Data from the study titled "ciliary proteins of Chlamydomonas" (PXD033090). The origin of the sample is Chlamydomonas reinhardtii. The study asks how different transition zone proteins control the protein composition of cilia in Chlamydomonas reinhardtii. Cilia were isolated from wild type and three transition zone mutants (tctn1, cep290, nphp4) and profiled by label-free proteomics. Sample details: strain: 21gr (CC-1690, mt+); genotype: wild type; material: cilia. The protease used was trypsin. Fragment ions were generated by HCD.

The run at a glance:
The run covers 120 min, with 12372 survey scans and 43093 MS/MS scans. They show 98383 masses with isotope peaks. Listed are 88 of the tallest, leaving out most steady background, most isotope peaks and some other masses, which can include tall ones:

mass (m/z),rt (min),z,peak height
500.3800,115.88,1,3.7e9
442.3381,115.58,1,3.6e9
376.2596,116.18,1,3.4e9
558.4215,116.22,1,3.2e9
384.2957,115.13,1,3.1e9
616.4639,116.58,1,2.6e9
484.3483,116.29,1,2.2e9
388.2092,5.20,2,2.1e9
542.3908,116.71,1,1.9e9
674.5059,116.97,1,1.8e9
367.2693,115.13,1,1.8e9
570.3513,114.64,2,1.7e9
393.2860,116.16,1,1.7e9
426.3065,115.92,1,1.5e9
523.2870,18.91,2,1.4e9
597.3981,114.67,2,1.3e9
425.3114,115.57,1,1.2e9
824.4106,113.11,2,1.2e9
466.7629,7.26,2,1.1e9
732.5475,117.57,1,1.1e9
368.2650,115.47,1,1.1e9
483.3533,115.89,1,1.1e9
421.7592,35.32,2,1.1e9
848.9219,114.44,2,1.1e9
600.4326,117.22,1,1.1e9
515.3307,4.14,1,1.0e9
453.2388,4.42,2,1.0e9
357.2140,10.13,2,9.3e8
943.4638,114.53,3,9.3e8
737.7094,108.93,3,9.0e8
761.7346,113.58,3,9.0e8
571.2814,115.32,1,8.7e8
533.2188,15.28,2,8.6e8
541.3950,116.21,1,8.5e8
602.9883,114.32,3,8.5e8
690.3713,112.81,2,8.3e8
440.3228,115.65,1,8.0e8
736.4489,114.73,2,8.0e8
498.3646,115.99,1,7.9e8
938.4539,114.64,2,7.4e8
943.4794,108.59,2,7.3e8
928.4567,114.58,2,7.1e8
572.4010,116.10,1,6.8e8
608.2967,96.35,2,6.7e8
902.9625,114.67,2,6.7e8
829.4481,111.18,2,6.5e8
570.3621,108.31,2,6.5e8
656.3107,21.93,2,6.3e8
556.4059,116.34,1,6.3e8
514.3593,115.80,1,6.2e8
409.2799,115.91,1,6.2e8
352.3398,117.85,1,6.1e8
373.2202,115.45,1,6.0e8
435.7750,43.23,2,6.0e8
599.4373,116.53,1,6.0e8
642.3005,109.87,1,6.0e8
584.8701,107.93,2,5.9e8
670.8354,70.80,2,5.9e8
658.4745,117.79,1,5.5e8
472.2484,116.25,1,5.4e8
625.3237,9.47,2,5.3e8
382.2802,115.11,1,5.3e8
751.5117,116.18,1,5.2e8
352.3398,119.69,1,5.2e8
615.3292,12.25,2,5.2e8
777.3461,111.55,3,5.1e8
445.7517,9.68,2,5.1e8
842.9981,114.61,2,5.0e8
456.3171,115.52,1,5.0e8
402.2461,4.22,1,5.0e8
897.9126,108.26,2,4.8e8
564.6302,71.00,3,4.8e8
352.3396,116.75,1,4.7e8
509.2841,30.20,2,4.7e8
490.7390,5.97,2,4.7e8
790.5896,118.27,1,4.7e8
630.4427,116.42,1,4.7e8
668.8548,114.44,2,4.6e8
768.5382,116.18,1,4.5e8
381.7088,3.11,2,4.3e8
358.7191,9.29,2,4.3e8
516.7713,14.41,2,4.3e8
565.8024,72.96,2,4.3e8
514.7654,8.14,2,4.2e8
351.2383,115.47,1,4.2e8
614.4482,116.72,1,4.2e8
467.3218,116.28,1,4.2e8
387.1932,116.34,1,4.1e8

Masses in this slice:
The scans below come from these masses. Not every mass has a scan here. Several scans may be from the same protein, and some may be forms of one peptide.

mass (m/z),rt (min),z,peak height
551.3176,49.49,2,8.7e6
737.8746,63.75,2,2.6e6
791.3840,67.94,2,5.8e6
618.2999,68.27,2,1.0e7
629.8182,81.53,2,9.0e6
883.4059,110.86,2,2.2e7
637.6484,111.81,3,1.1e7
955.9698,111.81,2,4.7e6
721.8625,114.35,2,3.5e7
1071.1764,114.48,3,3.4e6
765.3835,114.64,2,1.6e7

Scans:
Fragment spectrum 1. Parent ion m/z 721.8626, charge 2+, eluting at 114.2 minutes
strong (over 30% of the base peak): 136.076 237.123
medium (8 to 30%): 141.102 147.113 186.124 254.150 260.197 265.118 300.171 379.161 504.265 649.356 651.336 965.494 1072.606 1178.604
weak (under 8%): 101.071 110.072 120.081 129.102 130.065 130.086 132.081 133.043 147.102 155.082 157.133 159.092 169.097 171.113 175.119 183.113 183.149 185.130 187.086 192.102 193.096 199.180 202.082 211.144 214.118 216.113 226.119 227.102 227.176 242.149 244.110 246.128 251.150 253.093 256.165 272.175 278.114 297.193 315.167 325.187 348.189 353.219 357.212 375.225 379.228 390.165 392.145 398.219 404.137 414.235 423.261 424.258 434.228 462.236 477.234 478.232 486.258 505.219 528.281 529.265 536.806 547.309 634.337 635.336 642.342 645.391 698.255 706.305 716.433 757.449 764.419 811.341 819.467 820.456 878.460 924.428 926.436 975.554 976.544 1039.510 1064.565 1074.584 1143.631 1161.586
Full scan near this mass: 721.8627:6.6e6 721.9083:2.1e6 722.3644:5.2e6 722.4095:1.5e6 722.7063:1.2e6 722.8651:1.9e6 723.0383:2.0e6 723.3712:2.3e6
Peak identities: y1 +K at 147.113; y2 +I at 260.197; y3 +D at 375.225; y4 +E at 504.265; y5 +F at 651.336; y6 +L at 764.419; y7 +N at 878.460; y8 +S at 965.494; y9 +V at 1064.565; y10 +N at 1178.604; b2 +TY at 265.118; b3 +N at 379.161; b4 +V at 478.232; y1-H2O at 129.102; y1-NH3 at 130.086; y3-H2O at 357.212; y4-H2O at 486.258; y10-NH3 at 1161.586; a2 at 237.123; int. NV-CO at 186.124; int. SN at 202.082; int. NV at 214.118; int. YN at 278.114; int. SNL at 315.167; int. FED at 392.145; int. VSNL at 414.235; int. SNLF at 462.236; imm F at 120.081; imm Y at 136.076
Interpretation: TYNVSNLFEDIK, probability 99%
Source protein: a variant or close relative of Dynein gamma chain, flagellar outer arm (ODA2, Q39575)

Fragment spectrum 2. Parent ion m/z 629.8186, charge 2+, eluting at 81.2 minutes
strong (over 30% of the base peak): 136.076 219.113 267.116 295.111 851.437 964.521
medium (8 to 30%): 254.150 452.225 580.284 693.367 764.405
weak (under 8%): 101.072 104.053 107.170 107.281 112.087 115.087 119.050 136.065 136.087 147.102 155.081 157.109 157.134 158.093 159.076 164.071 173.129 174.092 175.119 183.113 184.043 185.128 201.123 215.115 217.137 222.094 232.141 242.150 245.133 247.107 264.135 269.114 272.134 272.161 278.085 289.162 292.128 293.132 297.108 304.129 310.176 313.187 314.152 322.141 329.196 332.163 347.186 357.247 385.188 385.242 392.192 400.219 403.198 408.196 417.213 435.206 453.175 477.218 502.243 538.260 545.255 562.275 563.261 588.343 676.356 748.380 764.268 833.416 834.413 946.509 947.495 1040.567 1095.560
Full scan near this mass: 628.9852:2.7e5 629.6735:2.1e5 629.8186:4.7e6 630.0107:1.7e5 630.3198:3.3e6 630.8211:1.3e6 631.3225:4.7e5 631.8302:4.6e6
Peak identities: y1 +R at 175.119; y2 +G at 232.141; y3 +G at 289.162; y4 +Y at 452.225; y5 +Q at 580.284; y6 +I at 693.367; y6++ at 347.186; y7 +A at 764.405; y8 +S at 851.437; y9 +I at 964.521; y10 +M at 1095.560; b2 +YM at 295.111; b3 +I at 408.196; y1-H2O at 157.109; y1-NH3 at 158.093; y2-NH3 at 215.115; y3-NH3 at 272.134; y5-NH3 at 563.261; y8-NH3 at 834.413; y8-H2O++ at 417.213; y9-H2O at 946.509; y9-NH3 at 947.495; b4-H2O at 477.218; a2 at 267.116; int. AI-CO at 157.134; int. SA at 159.076; int. IS-CO at 173.129; int. IS-H2O at 183.113; int. AI at 185.128; int. IS at 201.123; int. MI-CO at 217.137; int. IQ at 242.150; int. MI at 245.133; int. ISA-H2O at 254.150; int. QY-CO at 264.135; int. ISA at 272.161; int. QY at 292.128; int. AIQ at 313.187; int. MIS-H2O at 314.152; int. MIS at 332.163; int. ISAI at 385.242; int. SAIQ at 400.219; int. MISA at 403.198; imm Q at 101.072; imm M at 104.053; imm R-NH3 at 112.087; imm Y at 136.076
Interpretation: YMISAIQYGGR, probability 99%
Source protein: a variant or close relative of Dynein gamma chain, flagellar outer arm (ODA2, Q39575)

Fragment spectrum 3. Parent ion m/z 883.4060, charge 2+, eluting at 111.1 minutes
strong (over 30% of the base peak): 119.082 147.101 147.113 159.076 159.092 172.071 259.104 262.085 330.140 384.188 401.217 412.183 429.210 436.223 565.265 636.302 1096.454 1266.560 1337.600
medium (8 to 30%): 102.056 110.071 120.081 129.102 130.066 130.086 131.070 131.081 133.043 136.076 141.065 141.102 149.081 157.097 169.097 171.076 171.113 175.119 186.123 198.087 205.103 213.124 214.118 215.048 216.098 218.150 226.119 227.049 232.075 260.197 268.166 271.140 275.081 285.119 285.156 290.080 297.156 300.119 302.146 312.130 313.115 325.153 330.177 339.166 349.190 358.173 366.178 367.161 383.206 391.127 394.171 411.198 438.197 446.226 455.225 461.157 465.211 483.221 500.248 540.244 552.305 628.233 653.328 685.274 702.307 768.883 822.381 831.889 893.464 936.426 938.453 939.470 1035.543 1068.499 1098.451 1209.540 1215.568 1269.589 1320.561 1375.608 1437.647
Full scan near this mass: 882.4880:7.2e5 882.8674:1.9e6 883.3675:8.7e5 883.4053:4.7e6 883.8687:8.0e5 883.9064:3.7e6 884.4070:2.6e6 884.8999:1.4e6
Peak identities: y1 +K at 147.113; y2 +A at 218.150; y3 +M at 349.190; y4 +S at 436.223; y5 +E at 565.265; y6 +A at 636.302; y7 +W at 822.381; y8 +N at 936.426; y9 +C[+57.0215] at 1096.454; y10 +L at 1209.540; y11 +G at 1266.560; y12 +A at 1337.600; b2 +AS at 159.076; b3 +G at 216.098; b4 +N at 330.140; b5 +V at 429.210; b6 +A at 500.248; y1-H2O at 129.102; y1-NH3 at 130.086; y12-NH3 at 1320.561; b2-H2O at 141.065; b3-H2O at 198.087; b4-H2O at 312.130; b4-NH3 at 313.115; b5-H2O at 411.198; b5-NH3 at 412.183; b6-NH3 at 483.221; b7-NH3 at 540.244; b8-NH3 at 653.328; a2 at 131.081; a4 at 302.146; a5 at 401.217; int. VA at 171.113; int. GN at 172.071; int. NV-CO at 186.123; int. NV at 214.118; int. SGN at 259.104; int. GNV at 271.140; int. C[+57.0215]N at 275.081; int. NVA at 285.156; int. SGNV at 358.173; int. C[+57.0215]NW at 461.157; imm E at 102.056; imm C(cam) at 133.043; imm W at 159.092
Interpretation: ASGNVAGLC[+57.0215]NWAESMAK, probability 99%
Source protein: a variant or close relative of Dynein gamma chain, flagellar outer arm (ODA2, Q39575)

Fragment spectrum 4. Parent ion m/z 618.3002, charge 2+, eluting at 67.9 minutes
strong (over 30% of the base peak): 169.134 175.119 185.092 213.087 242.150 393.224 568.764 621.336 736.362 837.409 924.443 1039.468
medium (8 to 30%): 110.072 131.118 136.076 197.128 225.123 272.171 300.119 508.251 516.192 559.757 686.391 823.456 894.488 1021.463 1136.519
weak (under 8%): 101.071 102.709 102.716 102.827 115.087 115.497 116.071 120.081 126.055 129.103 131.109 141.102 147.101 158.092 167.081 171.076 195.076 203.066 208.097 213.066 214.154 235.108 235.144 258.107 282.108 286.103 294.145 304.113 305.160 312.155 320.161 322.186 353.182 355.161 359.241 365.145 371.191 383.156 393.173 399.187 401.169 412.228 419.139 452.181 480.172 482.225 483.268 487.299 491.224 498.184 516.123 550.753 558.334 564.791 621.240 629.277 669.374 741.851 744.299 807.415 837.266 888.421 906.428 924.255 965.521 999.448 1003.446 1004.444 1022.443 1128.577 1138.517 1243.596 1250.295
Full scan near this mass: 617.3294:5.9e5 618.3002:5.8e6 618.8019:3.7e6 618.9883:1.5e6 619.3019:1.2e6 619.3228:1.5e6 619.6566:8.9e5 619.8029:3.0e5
Peak identities: y1 +R at 175.119; y2 +F at 322.186; y3 +A at 393.224; y4 +D at 508.251; y5 +I at 621.336; y6 +D at 736.362; y7 +T at 837.409; y8 +S at 924.443; y9 +D at 1039.468; y10 +P at 1136.519; y10++ at 568.764; b2 +VP at 197.128; b3 +D at 312.155; b4 +S at 399.187; y1-NH3 at 158.092; y2-NH3 at 305.160; y4-NH3 at 491.224; y8-H2O at 906.428; y9-H2O at 1021.463; y9-NH3 at 1022.443; y10-H2O++ at 559.757; b3-H2O at 294.145; b5-H2O at 482.225; a2 at 169.134; a4 at 371.191; int. PD-CO at 185.092; int. DS at 203.066; int. PD at 213.087; int. PDS-H2O at 282.108; int. DST-H2O at 286.103; int. PDS at 300.119; int. DST at 304.113; int. PDST at 401.169; int. DSTD at 419.139; int. PDSTD at 516.192; int. PDSTDI at 629.277; imm F at 120.081
Interpretation: VPDSTDIDAFR, probability 99%
Source protein: a variant or close relative of Dynein gamma chain, flagellar outer arm (ODA2, Q39575)
Another precursor seems to contribute: LQLQEDYAAHQAQLAR, 3+, precursor 618.99. Ions: b2 at 242.150; y3 at 359.241; y4 at 487.299; y5 at 558.334; y6 at 686.391; y7 at 823.456; y8 at 894.488; y9 at 965.521

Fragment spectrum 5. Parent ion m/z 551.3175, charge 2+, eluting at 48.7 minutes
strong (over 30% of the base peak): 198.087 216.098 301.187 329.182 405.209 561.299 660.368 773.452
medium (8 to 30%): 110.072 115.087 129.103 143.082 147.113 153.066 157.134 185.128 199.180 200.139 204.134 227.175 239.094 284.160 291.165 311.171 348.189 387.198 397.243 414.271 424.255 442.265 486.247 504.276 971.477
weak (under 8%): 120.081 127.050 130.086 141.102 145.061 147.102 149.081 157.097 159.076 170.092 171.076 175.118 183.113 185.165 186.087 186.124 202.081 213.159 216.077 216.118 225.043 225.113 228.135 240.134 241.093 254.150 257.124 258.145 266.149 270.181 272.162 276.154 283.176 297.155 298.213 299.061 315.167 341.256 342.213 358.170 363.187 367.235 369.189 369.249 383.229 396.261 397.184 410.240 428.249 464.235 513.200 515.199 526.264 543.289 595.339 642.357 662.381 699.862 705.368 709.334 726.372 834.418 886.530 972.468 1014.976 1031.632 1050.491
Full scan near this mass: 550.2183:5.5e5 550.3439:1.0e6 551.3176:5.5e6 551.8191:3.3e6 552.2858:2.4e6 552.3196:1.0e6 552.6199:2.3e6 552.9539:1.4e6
Peak identities: y1 +K at 147.113; y2 +G at 204.134; y3 +S at 291.165; y4 +G at 348.189; y5 +G at 405.209; y6 +V at 504.276; y7 +G at 561.299; y8 +V at 660.368; y9 +L at 773.452; y10 +L at 886.530; b2 +GS at 145.061; b3 +A at 216.098; b4 +L at 329.182; b5 +L at 442.265; y1-H2O at 129.103; y1-NH3 at 130.086; y2-H2O at 186.124; y5-H2O at 387.198; y7-H2O at 543.289; y8-H2O at 642.357; b2-H2O at 127.050; b3-H2O at 198.087; b4-H2O at 311.171; b5-H2O at 424.255; a4 at 301.187; a5 at 414.271; int. VG at 157.097; int. AL-CO at 157.134; int. SA at 159.076; int. AL at 185.128; int. LV-CO at 185.165; int. LL-CO at 199.180; int. GGS at 202.081; int. LV at 213.159; int. LL at 227.175; int. SAL-H2O at 254.150; int. LVG at 270.181; int. SAL at 272.162; int. ALL at 298.213; int. LVGV at 369.249
Interpretation: GSALLVGVGGSGK, probability 99%
Source protein: a variant or close relative of Dynein gamma chain, flagellar outer arm (ODA2, Q39575)

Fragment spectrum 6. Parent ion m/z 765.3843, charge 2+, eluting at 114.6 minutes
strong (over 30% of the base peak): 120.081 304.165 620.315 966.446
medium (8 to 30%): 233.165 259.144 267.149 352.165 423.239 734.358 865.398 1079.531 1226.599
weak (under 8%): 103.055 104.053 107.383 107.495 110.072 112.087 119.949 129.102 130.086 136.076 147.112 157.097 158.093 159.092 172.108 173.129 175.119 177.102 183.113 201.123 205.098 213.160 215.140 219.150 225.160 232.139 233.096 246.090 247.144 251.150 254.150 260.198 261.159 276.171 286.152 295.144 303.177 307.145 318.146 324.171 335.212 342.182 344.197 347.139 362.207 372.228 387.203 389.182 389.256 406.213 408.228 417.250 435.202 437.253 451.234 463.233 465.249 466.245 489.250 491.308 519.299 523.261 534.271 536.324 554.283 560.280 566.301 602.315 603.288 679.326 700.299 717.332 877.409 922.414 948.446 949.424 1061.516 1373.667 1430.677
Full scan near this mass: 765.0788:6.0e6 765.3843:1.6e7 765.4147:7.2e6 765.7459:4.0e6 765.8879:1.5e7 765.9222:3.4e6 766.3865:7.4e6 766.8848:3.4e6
Peak identities: y1 +R at 175.119; y2 +G at 232.139; y3 +A at 303.177; y4 +Y at 466.245; y5 +G at 523.261; y6 +P at 620.315; y7 +N at 734.358; y8 +M at 865.398; y9 +T at 966.446; y10 +I at 1079.531; y11 +F at 1226.599; y12 +F at 1373.667; y13 +G at 1430.677; b2 +VG at 157.097; b3 +F at 304.165; b4 +F at 451.234; y1-NH3 at 158.093; y6-NH3 at 603.288; y7-NH3 at 717.332; y9-NH3 at 949.424; y10-H2O at 1061.516; b3-H2O at 286.152; a2 at 129.102; a3 at 276.171; a4 at 423.239; int. GF-CO at 177.102; int. GF at 205.098; int. IT at 215.140; int. TM at 233.096; int. FI-CO at 233.165; int. MN at 246.090; int. FI at 261.159; int. FF-CO at 267.149; int. FF at 295.144; int. PGY at 318.146; int. FIT-H2O at 344.197; int. TMN at 347.139; int. GFF at 352.165; int. FIT at 362.207; int. PGYA at 389.182; int. FFI at 408.228; int. GFFI at 465.249; imm M at 104.053; imm R-NH3 at 112.087; imm F at 120.081; imm Y at 136.076
Interpretation: VGFFITMNPGYAGR, probability 99%
Source protein: a variant or close relative of Dynein gamma chain, flagellar outer arm (ODA2, Q39575)

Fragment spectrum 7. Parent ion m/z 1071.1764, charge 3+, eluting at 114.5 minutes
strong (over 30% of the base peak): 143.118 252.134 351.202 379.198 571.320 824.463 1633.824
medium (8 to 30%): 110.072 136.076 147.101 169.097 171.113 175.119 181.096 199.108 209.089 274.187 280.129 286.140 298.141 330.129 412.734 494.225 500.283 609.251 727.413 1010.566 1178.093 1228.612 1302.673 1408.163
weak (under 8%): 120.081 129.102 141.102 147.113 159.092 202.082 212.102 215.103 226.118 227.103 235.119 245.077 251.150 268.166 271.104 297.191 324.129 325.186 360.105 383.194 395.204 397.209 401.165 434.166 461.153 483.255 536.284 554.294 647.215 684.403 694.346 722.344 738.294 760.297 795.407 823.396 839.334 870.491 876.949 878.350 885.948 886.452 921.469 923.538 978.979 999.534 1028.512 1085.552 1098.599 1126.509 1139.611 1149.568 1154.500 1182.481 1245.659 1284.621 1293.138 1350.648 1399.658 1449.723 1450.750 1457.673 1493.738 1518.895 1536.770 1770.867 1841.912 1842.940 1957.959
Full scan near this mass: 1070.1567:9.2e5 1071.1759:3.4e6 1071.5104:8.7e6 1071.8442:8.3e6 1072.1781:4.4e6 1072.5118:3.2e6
Peak identities: y1 +R at 175.119; y2 +V at 274.187; y4 +PE at 500.283; y7 +GGL at 727.413; y8 +P at 824.463; y8++ at 412.734; y9 +V at 923.538; y10 +S at 1010.566; y11 +E at 1139.611; y12 +Y at 1302.673; y13 +F at 1449.723; y14 +S at 1536.770; y15 +P at 1633.824; y16 +H at 1770.867; y16++ at 885.948; y17 +A at 1841.912; y17++ at 921.469; y18++ +D at 978.979; y19++ +V at 1028.512; y21++ +EI at 1149.568; y22++ +G at 1178.093; y23++ +T at 1228.612; y24++ +E at 1293.138; y25++ +D at 1350.648; y26++ +D at 1408.163; b2 +EP at 227.103; b3 +A at 298.141; b4 +V at 397.209; y4-NH3 at 483.255; y16-H2O++ at 876.949; y24-NH3++ at 1284.621; y26-NH3++ at 1399.658; b2-H2O at 209.089; b3-H2O at 280.129; b4-H2O at 379.198; b5-H2O at 494.225; b6-H2O at 609.251; b7-H2O at 738.294; b8-H2O at 839.334; a2 at 199.108; int. PA-CO at 141.102; int. AV-CO at 143.118; int. PA at 169.097; int. AV at 171.113; int. PGG at 212.102; int. VD at 215.103; int. HP at 235.119; int. DE at 245.077; int. PAV at 268.166; int. AVD at 286.140; int. DAH at 324.129; int. PGGL at 325.186; int. VDD at 330.129; int. DDE at 360.105; int. PAVD at 383.194; int. AVDD at 401.165; int. DDET at 461.153; imm H at 110.072; imm F at 120.081; imm Y at 136.076; y16++ iso1 at 886.452
Interpretation: EPAVDDETGEIVDAHPSFYESVPGGLPEVR, probability 99%
Source protein: a variant or close relative of Dynein gamma chain, flagellar outer arm (ODA2, Q39575)

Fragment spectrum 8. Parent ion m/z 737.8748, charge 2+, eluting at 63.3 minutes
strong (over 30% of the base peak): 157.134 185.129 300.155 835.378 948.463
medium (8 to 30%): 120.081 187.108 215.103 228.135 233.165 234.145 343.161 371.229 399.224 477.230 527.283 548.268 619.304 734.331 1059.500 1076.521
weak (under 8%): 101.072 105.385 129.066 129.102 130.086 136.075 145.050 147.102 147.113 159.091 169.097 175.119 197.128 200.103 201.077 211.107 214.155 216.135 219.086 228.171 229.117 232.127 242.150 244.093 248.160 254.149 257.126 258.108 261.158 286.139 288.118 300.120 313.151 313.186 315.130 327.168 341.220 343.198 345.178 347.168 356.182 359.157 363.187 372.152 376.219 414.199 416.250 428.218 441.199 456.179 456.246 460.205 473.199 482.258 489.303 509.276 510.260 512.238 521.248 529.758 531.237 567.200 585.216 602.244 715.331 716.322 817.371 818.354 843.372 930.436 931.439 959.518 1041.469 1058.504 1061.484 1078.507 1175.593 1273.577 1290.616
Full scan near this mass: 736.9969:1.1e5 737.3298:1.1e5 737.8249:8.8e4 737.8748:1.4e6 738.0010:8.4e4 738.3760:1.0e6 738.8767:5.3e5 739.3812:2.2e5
Peak identities: y1 +K at 147.113; y2 +S at 234.145; y3 +E at 363.187; y4 +N at 477.230; y5 +A at 548.268; y6 +A at 619.304; y7 +D at 734.331; y8 +T at 835.378; y9 +I at 948.463; y10 +Q at 1076.521; y11 +V at 1175.593; y12 +D at 1290.616; b2 +AL at 185.129; b3 +D at 300.155; b4 +V at 399.224; b5 +Q at 527.283; y1-H2O at 129.102; y1-NH3 at 130.086; y2-H2O at 216.135; y3-H2O at 345.178; y4-NH3 at 460.205; y5-NH3 at 531.237; y7-H2O at 716.322; y7-NH3++ at 359.157; y8-H2O at 817.371; y8-NH3 at 818.354; y9-NH3 at 931.439; y10-H2O at 1058.504; y10-NH3 at 1059.500; y10-H2O++ at 529.758; b5-H2O at 509.276; b5-NH3 at 510.260; a2 at 157.134; a4 at 371.229; int. DV-CO at 187.108; int. QI-CO at 214.155; int. DV at 215.103; int. VQ at 228.135; int. LD at 229.117; int. QI at 242.150; int. NE at 244.093; int. AAN at 257.126; int. DAA at 258.108; int. TDA at 288.118; int. ANE at 315.130; int. VQI at 341.220; int. DVQ at 343.161; int. QIT at 343.198; int. DAAN at 372.152; int. LDVQ at 456.246; imm Q at 101.072
Interpretation: ALDVQITDAANESK, probability 99%
Source protein: a variant or close relative of Dynein gamma chain, flagellar outer arm (ODA2, Q39575)

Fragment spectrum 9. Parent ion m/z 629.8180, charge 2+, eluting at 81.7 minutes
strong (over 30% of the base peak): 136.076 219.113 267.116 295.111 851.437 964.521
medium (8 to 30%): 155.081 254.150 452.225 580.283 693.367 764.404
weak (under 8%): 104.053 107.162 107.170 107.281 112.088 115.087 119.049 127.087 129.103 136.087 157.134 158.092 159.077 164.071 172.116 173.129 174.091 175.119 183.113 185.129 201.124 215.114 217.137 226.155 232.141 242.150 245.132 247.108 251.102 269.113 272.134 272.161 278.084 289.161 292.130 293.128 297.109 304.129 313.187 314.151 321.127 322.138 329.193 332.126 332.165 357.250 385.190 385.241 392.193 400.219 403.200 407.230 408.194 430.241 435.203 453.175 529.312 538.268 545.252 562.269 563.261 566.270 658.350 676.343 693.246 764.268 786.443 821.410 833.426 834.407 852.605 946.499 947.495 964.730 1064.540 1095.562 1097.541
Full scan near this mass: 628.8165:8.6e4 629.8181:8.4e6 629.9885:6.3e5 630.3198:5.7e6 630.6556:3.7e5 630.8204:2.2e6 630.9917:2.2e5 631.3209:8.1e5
The same precursor as scan 2. Recurring here: scan 2's y3, y4, y5, y6, y7, y8, y9 and y10.
Peak identities: y1 +R at 175.119; y2 +G at 232.141; y3 +G at 289.161; y4 +Y at 452.225; y5 +Q at 580.283; y6 +I at 693.367; y7 +A at 764.404; y8 +S at 851.437; y9 +I at 964.521; y10 +M at 1095.562; b2 +YM at 295.111; b3 +I at 408.194; y1-NH3 at 158.092; y2-NH3 at 215.114; y3-NH3 at 272.134; y4-NH3 at 435.203; y5-NH3 at 563.261; y6-NH3 at 676.343; y8-H2O at 833.426; y8-NH3 at 834.407; y9-NH3 at 947.495; a2 at 267.116; int. AI-CO at 157.134; int. SA at 159.077; int. IS-CO at 173.129; int. IS-H2O at 183.113; int. AI at 185.129; int. IS at 201.124; int. MI-CO at 217.137; int. IQ at 242.150; int. MI at 245.132; int. ISA-H2O at 254.150; int. ISA at 272.161; int. QY at 292.130; int. AIQ at 313.187; int. MIS-H2O at 314.151; int. MIS at 332.165; int. ISAI at 385.241; int. SAIQ at 400.219; int. MISA at 403.200; imm M at 104.053; imm R-NH3 at 112.088; imm Y at 136.076
Interpretation: YMISAIQYGGR, probability 99%
Source protein: a variant or close relative of Dynein gamma chain, flagellar outer arm (ODA2, Q39575)

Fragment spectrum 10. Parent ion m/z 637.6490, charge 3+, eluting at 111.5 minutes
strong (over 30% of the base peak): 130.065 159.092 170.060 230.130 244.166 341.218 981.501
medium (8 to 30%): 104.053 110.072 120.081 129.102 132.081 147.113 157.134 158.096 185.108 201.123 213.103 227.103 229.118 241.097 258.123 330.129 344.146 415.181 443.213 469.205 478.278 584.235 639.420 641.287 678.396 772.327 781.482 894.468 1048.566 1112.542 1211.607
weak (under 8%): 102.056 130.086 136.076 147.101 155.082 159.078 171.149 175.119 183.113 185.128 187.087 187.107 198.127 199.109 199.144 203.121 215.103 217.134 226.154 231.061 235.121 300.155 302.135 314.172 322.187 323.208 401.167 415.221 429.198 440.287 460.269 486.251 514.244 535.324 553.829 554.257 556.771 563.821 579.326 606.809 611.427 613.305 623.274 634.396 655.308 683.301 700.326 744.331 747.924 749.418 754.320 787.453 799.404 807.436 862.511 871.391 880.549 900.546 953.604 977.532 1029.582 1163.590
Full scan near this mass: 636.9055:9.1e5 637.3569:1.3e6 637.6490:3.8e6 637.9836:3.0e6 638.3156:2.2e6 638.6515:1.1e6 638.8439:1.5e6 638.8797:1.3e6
Peak identities: y1 +K at 147.113; y2 +P at 244.166; y3 +P at 341.218; y4 +H at 478.278; y5 +T at 579.326; y6 +V at 678.396; y7 +E at 807.436; y8 +S at 894.468; y9 +S at 981.501; y10 +M at 1112.542; y10++ at 556.771; y11 +V at 1211.607; b2 +WA at 258.123; b6 at 700.326; b7 +V at 799.404; y1-H2O at 129.102; y1-NH3 at 130.086; y2-H2O at 226.154; y3-H2O at 323.208; y4-H2O at 460.269; a2 at 230.130; int. AL-CO at 157.134; int. VV-CO at 171.149; int. VT-H2O at 183.113; int. AL at 185.128; int. DV-CO at 187.107; int. VV at 199.144; int. VT at 201.123; int. DV at 215.103; int. LD at 229.118; int. DD at 231.061; int. HP at 235.121; int. ALD at 300.155; int. DVV at 314.172; int. DDV at 330.129; int. LDD at 344.146; int. ALDD at 415.181; int. DDVV at 429.198; int. LDDV at 443.213; imm E at 102.056; imm M at 104.053; imm H at 110.072; imm W at 159.092
Interpretation: WALDDVVMSSEVTHPPK, probability 99%
Source protein: a variant or close relative of Dynein gamma chain, flagellar outer arm (ODA2, Q39575)

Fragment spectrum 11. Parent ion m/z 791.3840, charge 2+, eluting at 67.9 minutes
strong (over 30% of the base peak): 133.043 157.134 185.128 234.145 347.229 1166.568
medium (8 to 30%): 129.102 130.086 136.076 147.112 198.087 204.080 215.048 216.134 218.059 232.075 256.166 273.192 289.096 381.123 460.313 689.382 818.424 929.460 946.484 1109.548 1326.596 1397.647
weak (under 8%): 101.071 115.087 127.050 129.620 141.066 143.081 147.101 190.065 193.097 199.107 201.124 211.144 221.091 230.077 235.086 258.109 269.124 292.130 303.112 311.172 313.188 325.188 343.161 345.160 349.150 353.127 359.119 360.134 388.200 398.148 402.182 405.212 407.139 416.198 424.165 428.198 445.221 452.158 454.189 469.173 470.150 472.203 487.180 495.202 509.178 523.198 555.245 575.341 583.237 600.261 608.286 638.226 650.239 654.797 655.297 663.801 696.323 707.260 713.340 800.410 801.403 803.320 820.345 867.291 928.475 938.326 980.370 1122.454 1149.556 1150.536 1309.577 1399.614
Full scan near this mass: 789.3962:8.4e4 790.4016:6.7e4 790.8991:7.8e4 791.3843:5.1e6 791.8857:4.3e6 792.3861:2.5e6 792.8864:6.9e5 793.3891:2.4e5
Peak identities: y1 +K at 147.112; y2 +S at 234.145; y3 +L at 347.229; y4 +I at 460.313; y5 +D at 575.341; y6 +N at 689.382; y7 +E at 818.424; y8 +Q at 946.484; y9 +Y at 1109.548; y10 +G at 1166.568; y11 +C[+57.0215] at 1326.596; y11++ at 663.801; y12 +A at 1397.647; b2 +LA at 185.128; b3 +A at 256.166; b4 +C[+57.0215] at 416.198; b10 at 1122.454; y1-H2O at 129.102; y1-NH3 at 130.086; y2-H2O at 216.134; y7-H2O at 800.410; y7-NH3 at 801.403; y8-H2O at 928.475; y8-NH3 at 929.460; y11-NH3 at 1309.577; y11-H2O++ at 654.797; y11-NH3++ at 655.297; a2 at 157.134; a4 at 388.200; int. AA-CO at 115.087; int. AA at 143.081; int. C[+57.0215]G-CO at 190.065; int. GY-CO at 193.097; int. LS at 201.124; int. AC[+57.0215]-CO at 204.080; int. C[+57.0215]G at 218.059; int. GY at 221.091; int. ND at 230.077; int. AC[+57.0215] at 232.075; int. QE at 258.109; int. AC[+57.0215]G at 289.096; int. YQ at 292.130; int. AAC[+57.0215] at 303.112; int. NDI at 343.161; int. GYQ at 349.150; int. END at 359.119; int. AAC[+57.0215]G at 360.134; int. C[+57.0215]GY at 381.123; int. AC[+57.0215]GY at 452.158; int. ENDI at 472.203; int. QEND at 487.180; int. C[+57.0215]GYQ at 509.178; imm Q at 101.071; imm C(cam) at 133.043; imm Y at 136.076
Interpretation: LAAC[+57.0215]GYQENDILSK, probability 99%
Source protein: a variant or close relative of Dynein gamma chain, flagellar outer arm (ODA2, Q39575)

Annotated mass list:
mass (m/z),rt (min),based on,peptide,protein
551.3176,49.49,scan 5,GSALLVGVGGSGK,a variant or close relative of ODA2
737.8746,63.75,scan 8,ALDVQITDAANESK,a variant or close relative of ODA2
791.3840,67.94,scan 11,LAAC[+57.0215]GYQENDILSK,a variant or close relative of ODA2
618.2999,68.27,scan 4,VPDSTDIDAFR,a variant or close relative of ODA2
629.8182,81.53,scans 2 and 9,YMISAIQYGGR,a variant or close relative of ODA2
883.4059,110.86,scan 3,ASGNVAGLC[+57.0215]NWAESMAK,a variant or close relative of ODA2
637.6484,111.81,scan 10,WALDDVVMSSEVTHPPK,a variant or close relative of ODA2
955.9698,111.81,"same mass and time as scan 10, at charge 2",WALDDVVMSSEVTHPPK,a variant or close relative of ODA2
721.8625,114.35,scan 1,TYNVSNLFEDIK,a variant or close relative of ODA2
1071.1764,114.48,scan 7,EPAVDDETGEIVDAHPSFYESVPGGLPEVR,a variant or close relative of ODA2
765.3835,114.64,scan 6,VGFFITMNPGYAGR,a variant or close relative of ODA2

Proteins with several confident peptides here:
- Scans 1, 2, 3, 4, 5, 6, 7, 8, 9, 10 and 11: 10 peptides of Dynein gamma chain, flagellar outer arm (ODA2, Q39575) or of its close relatives.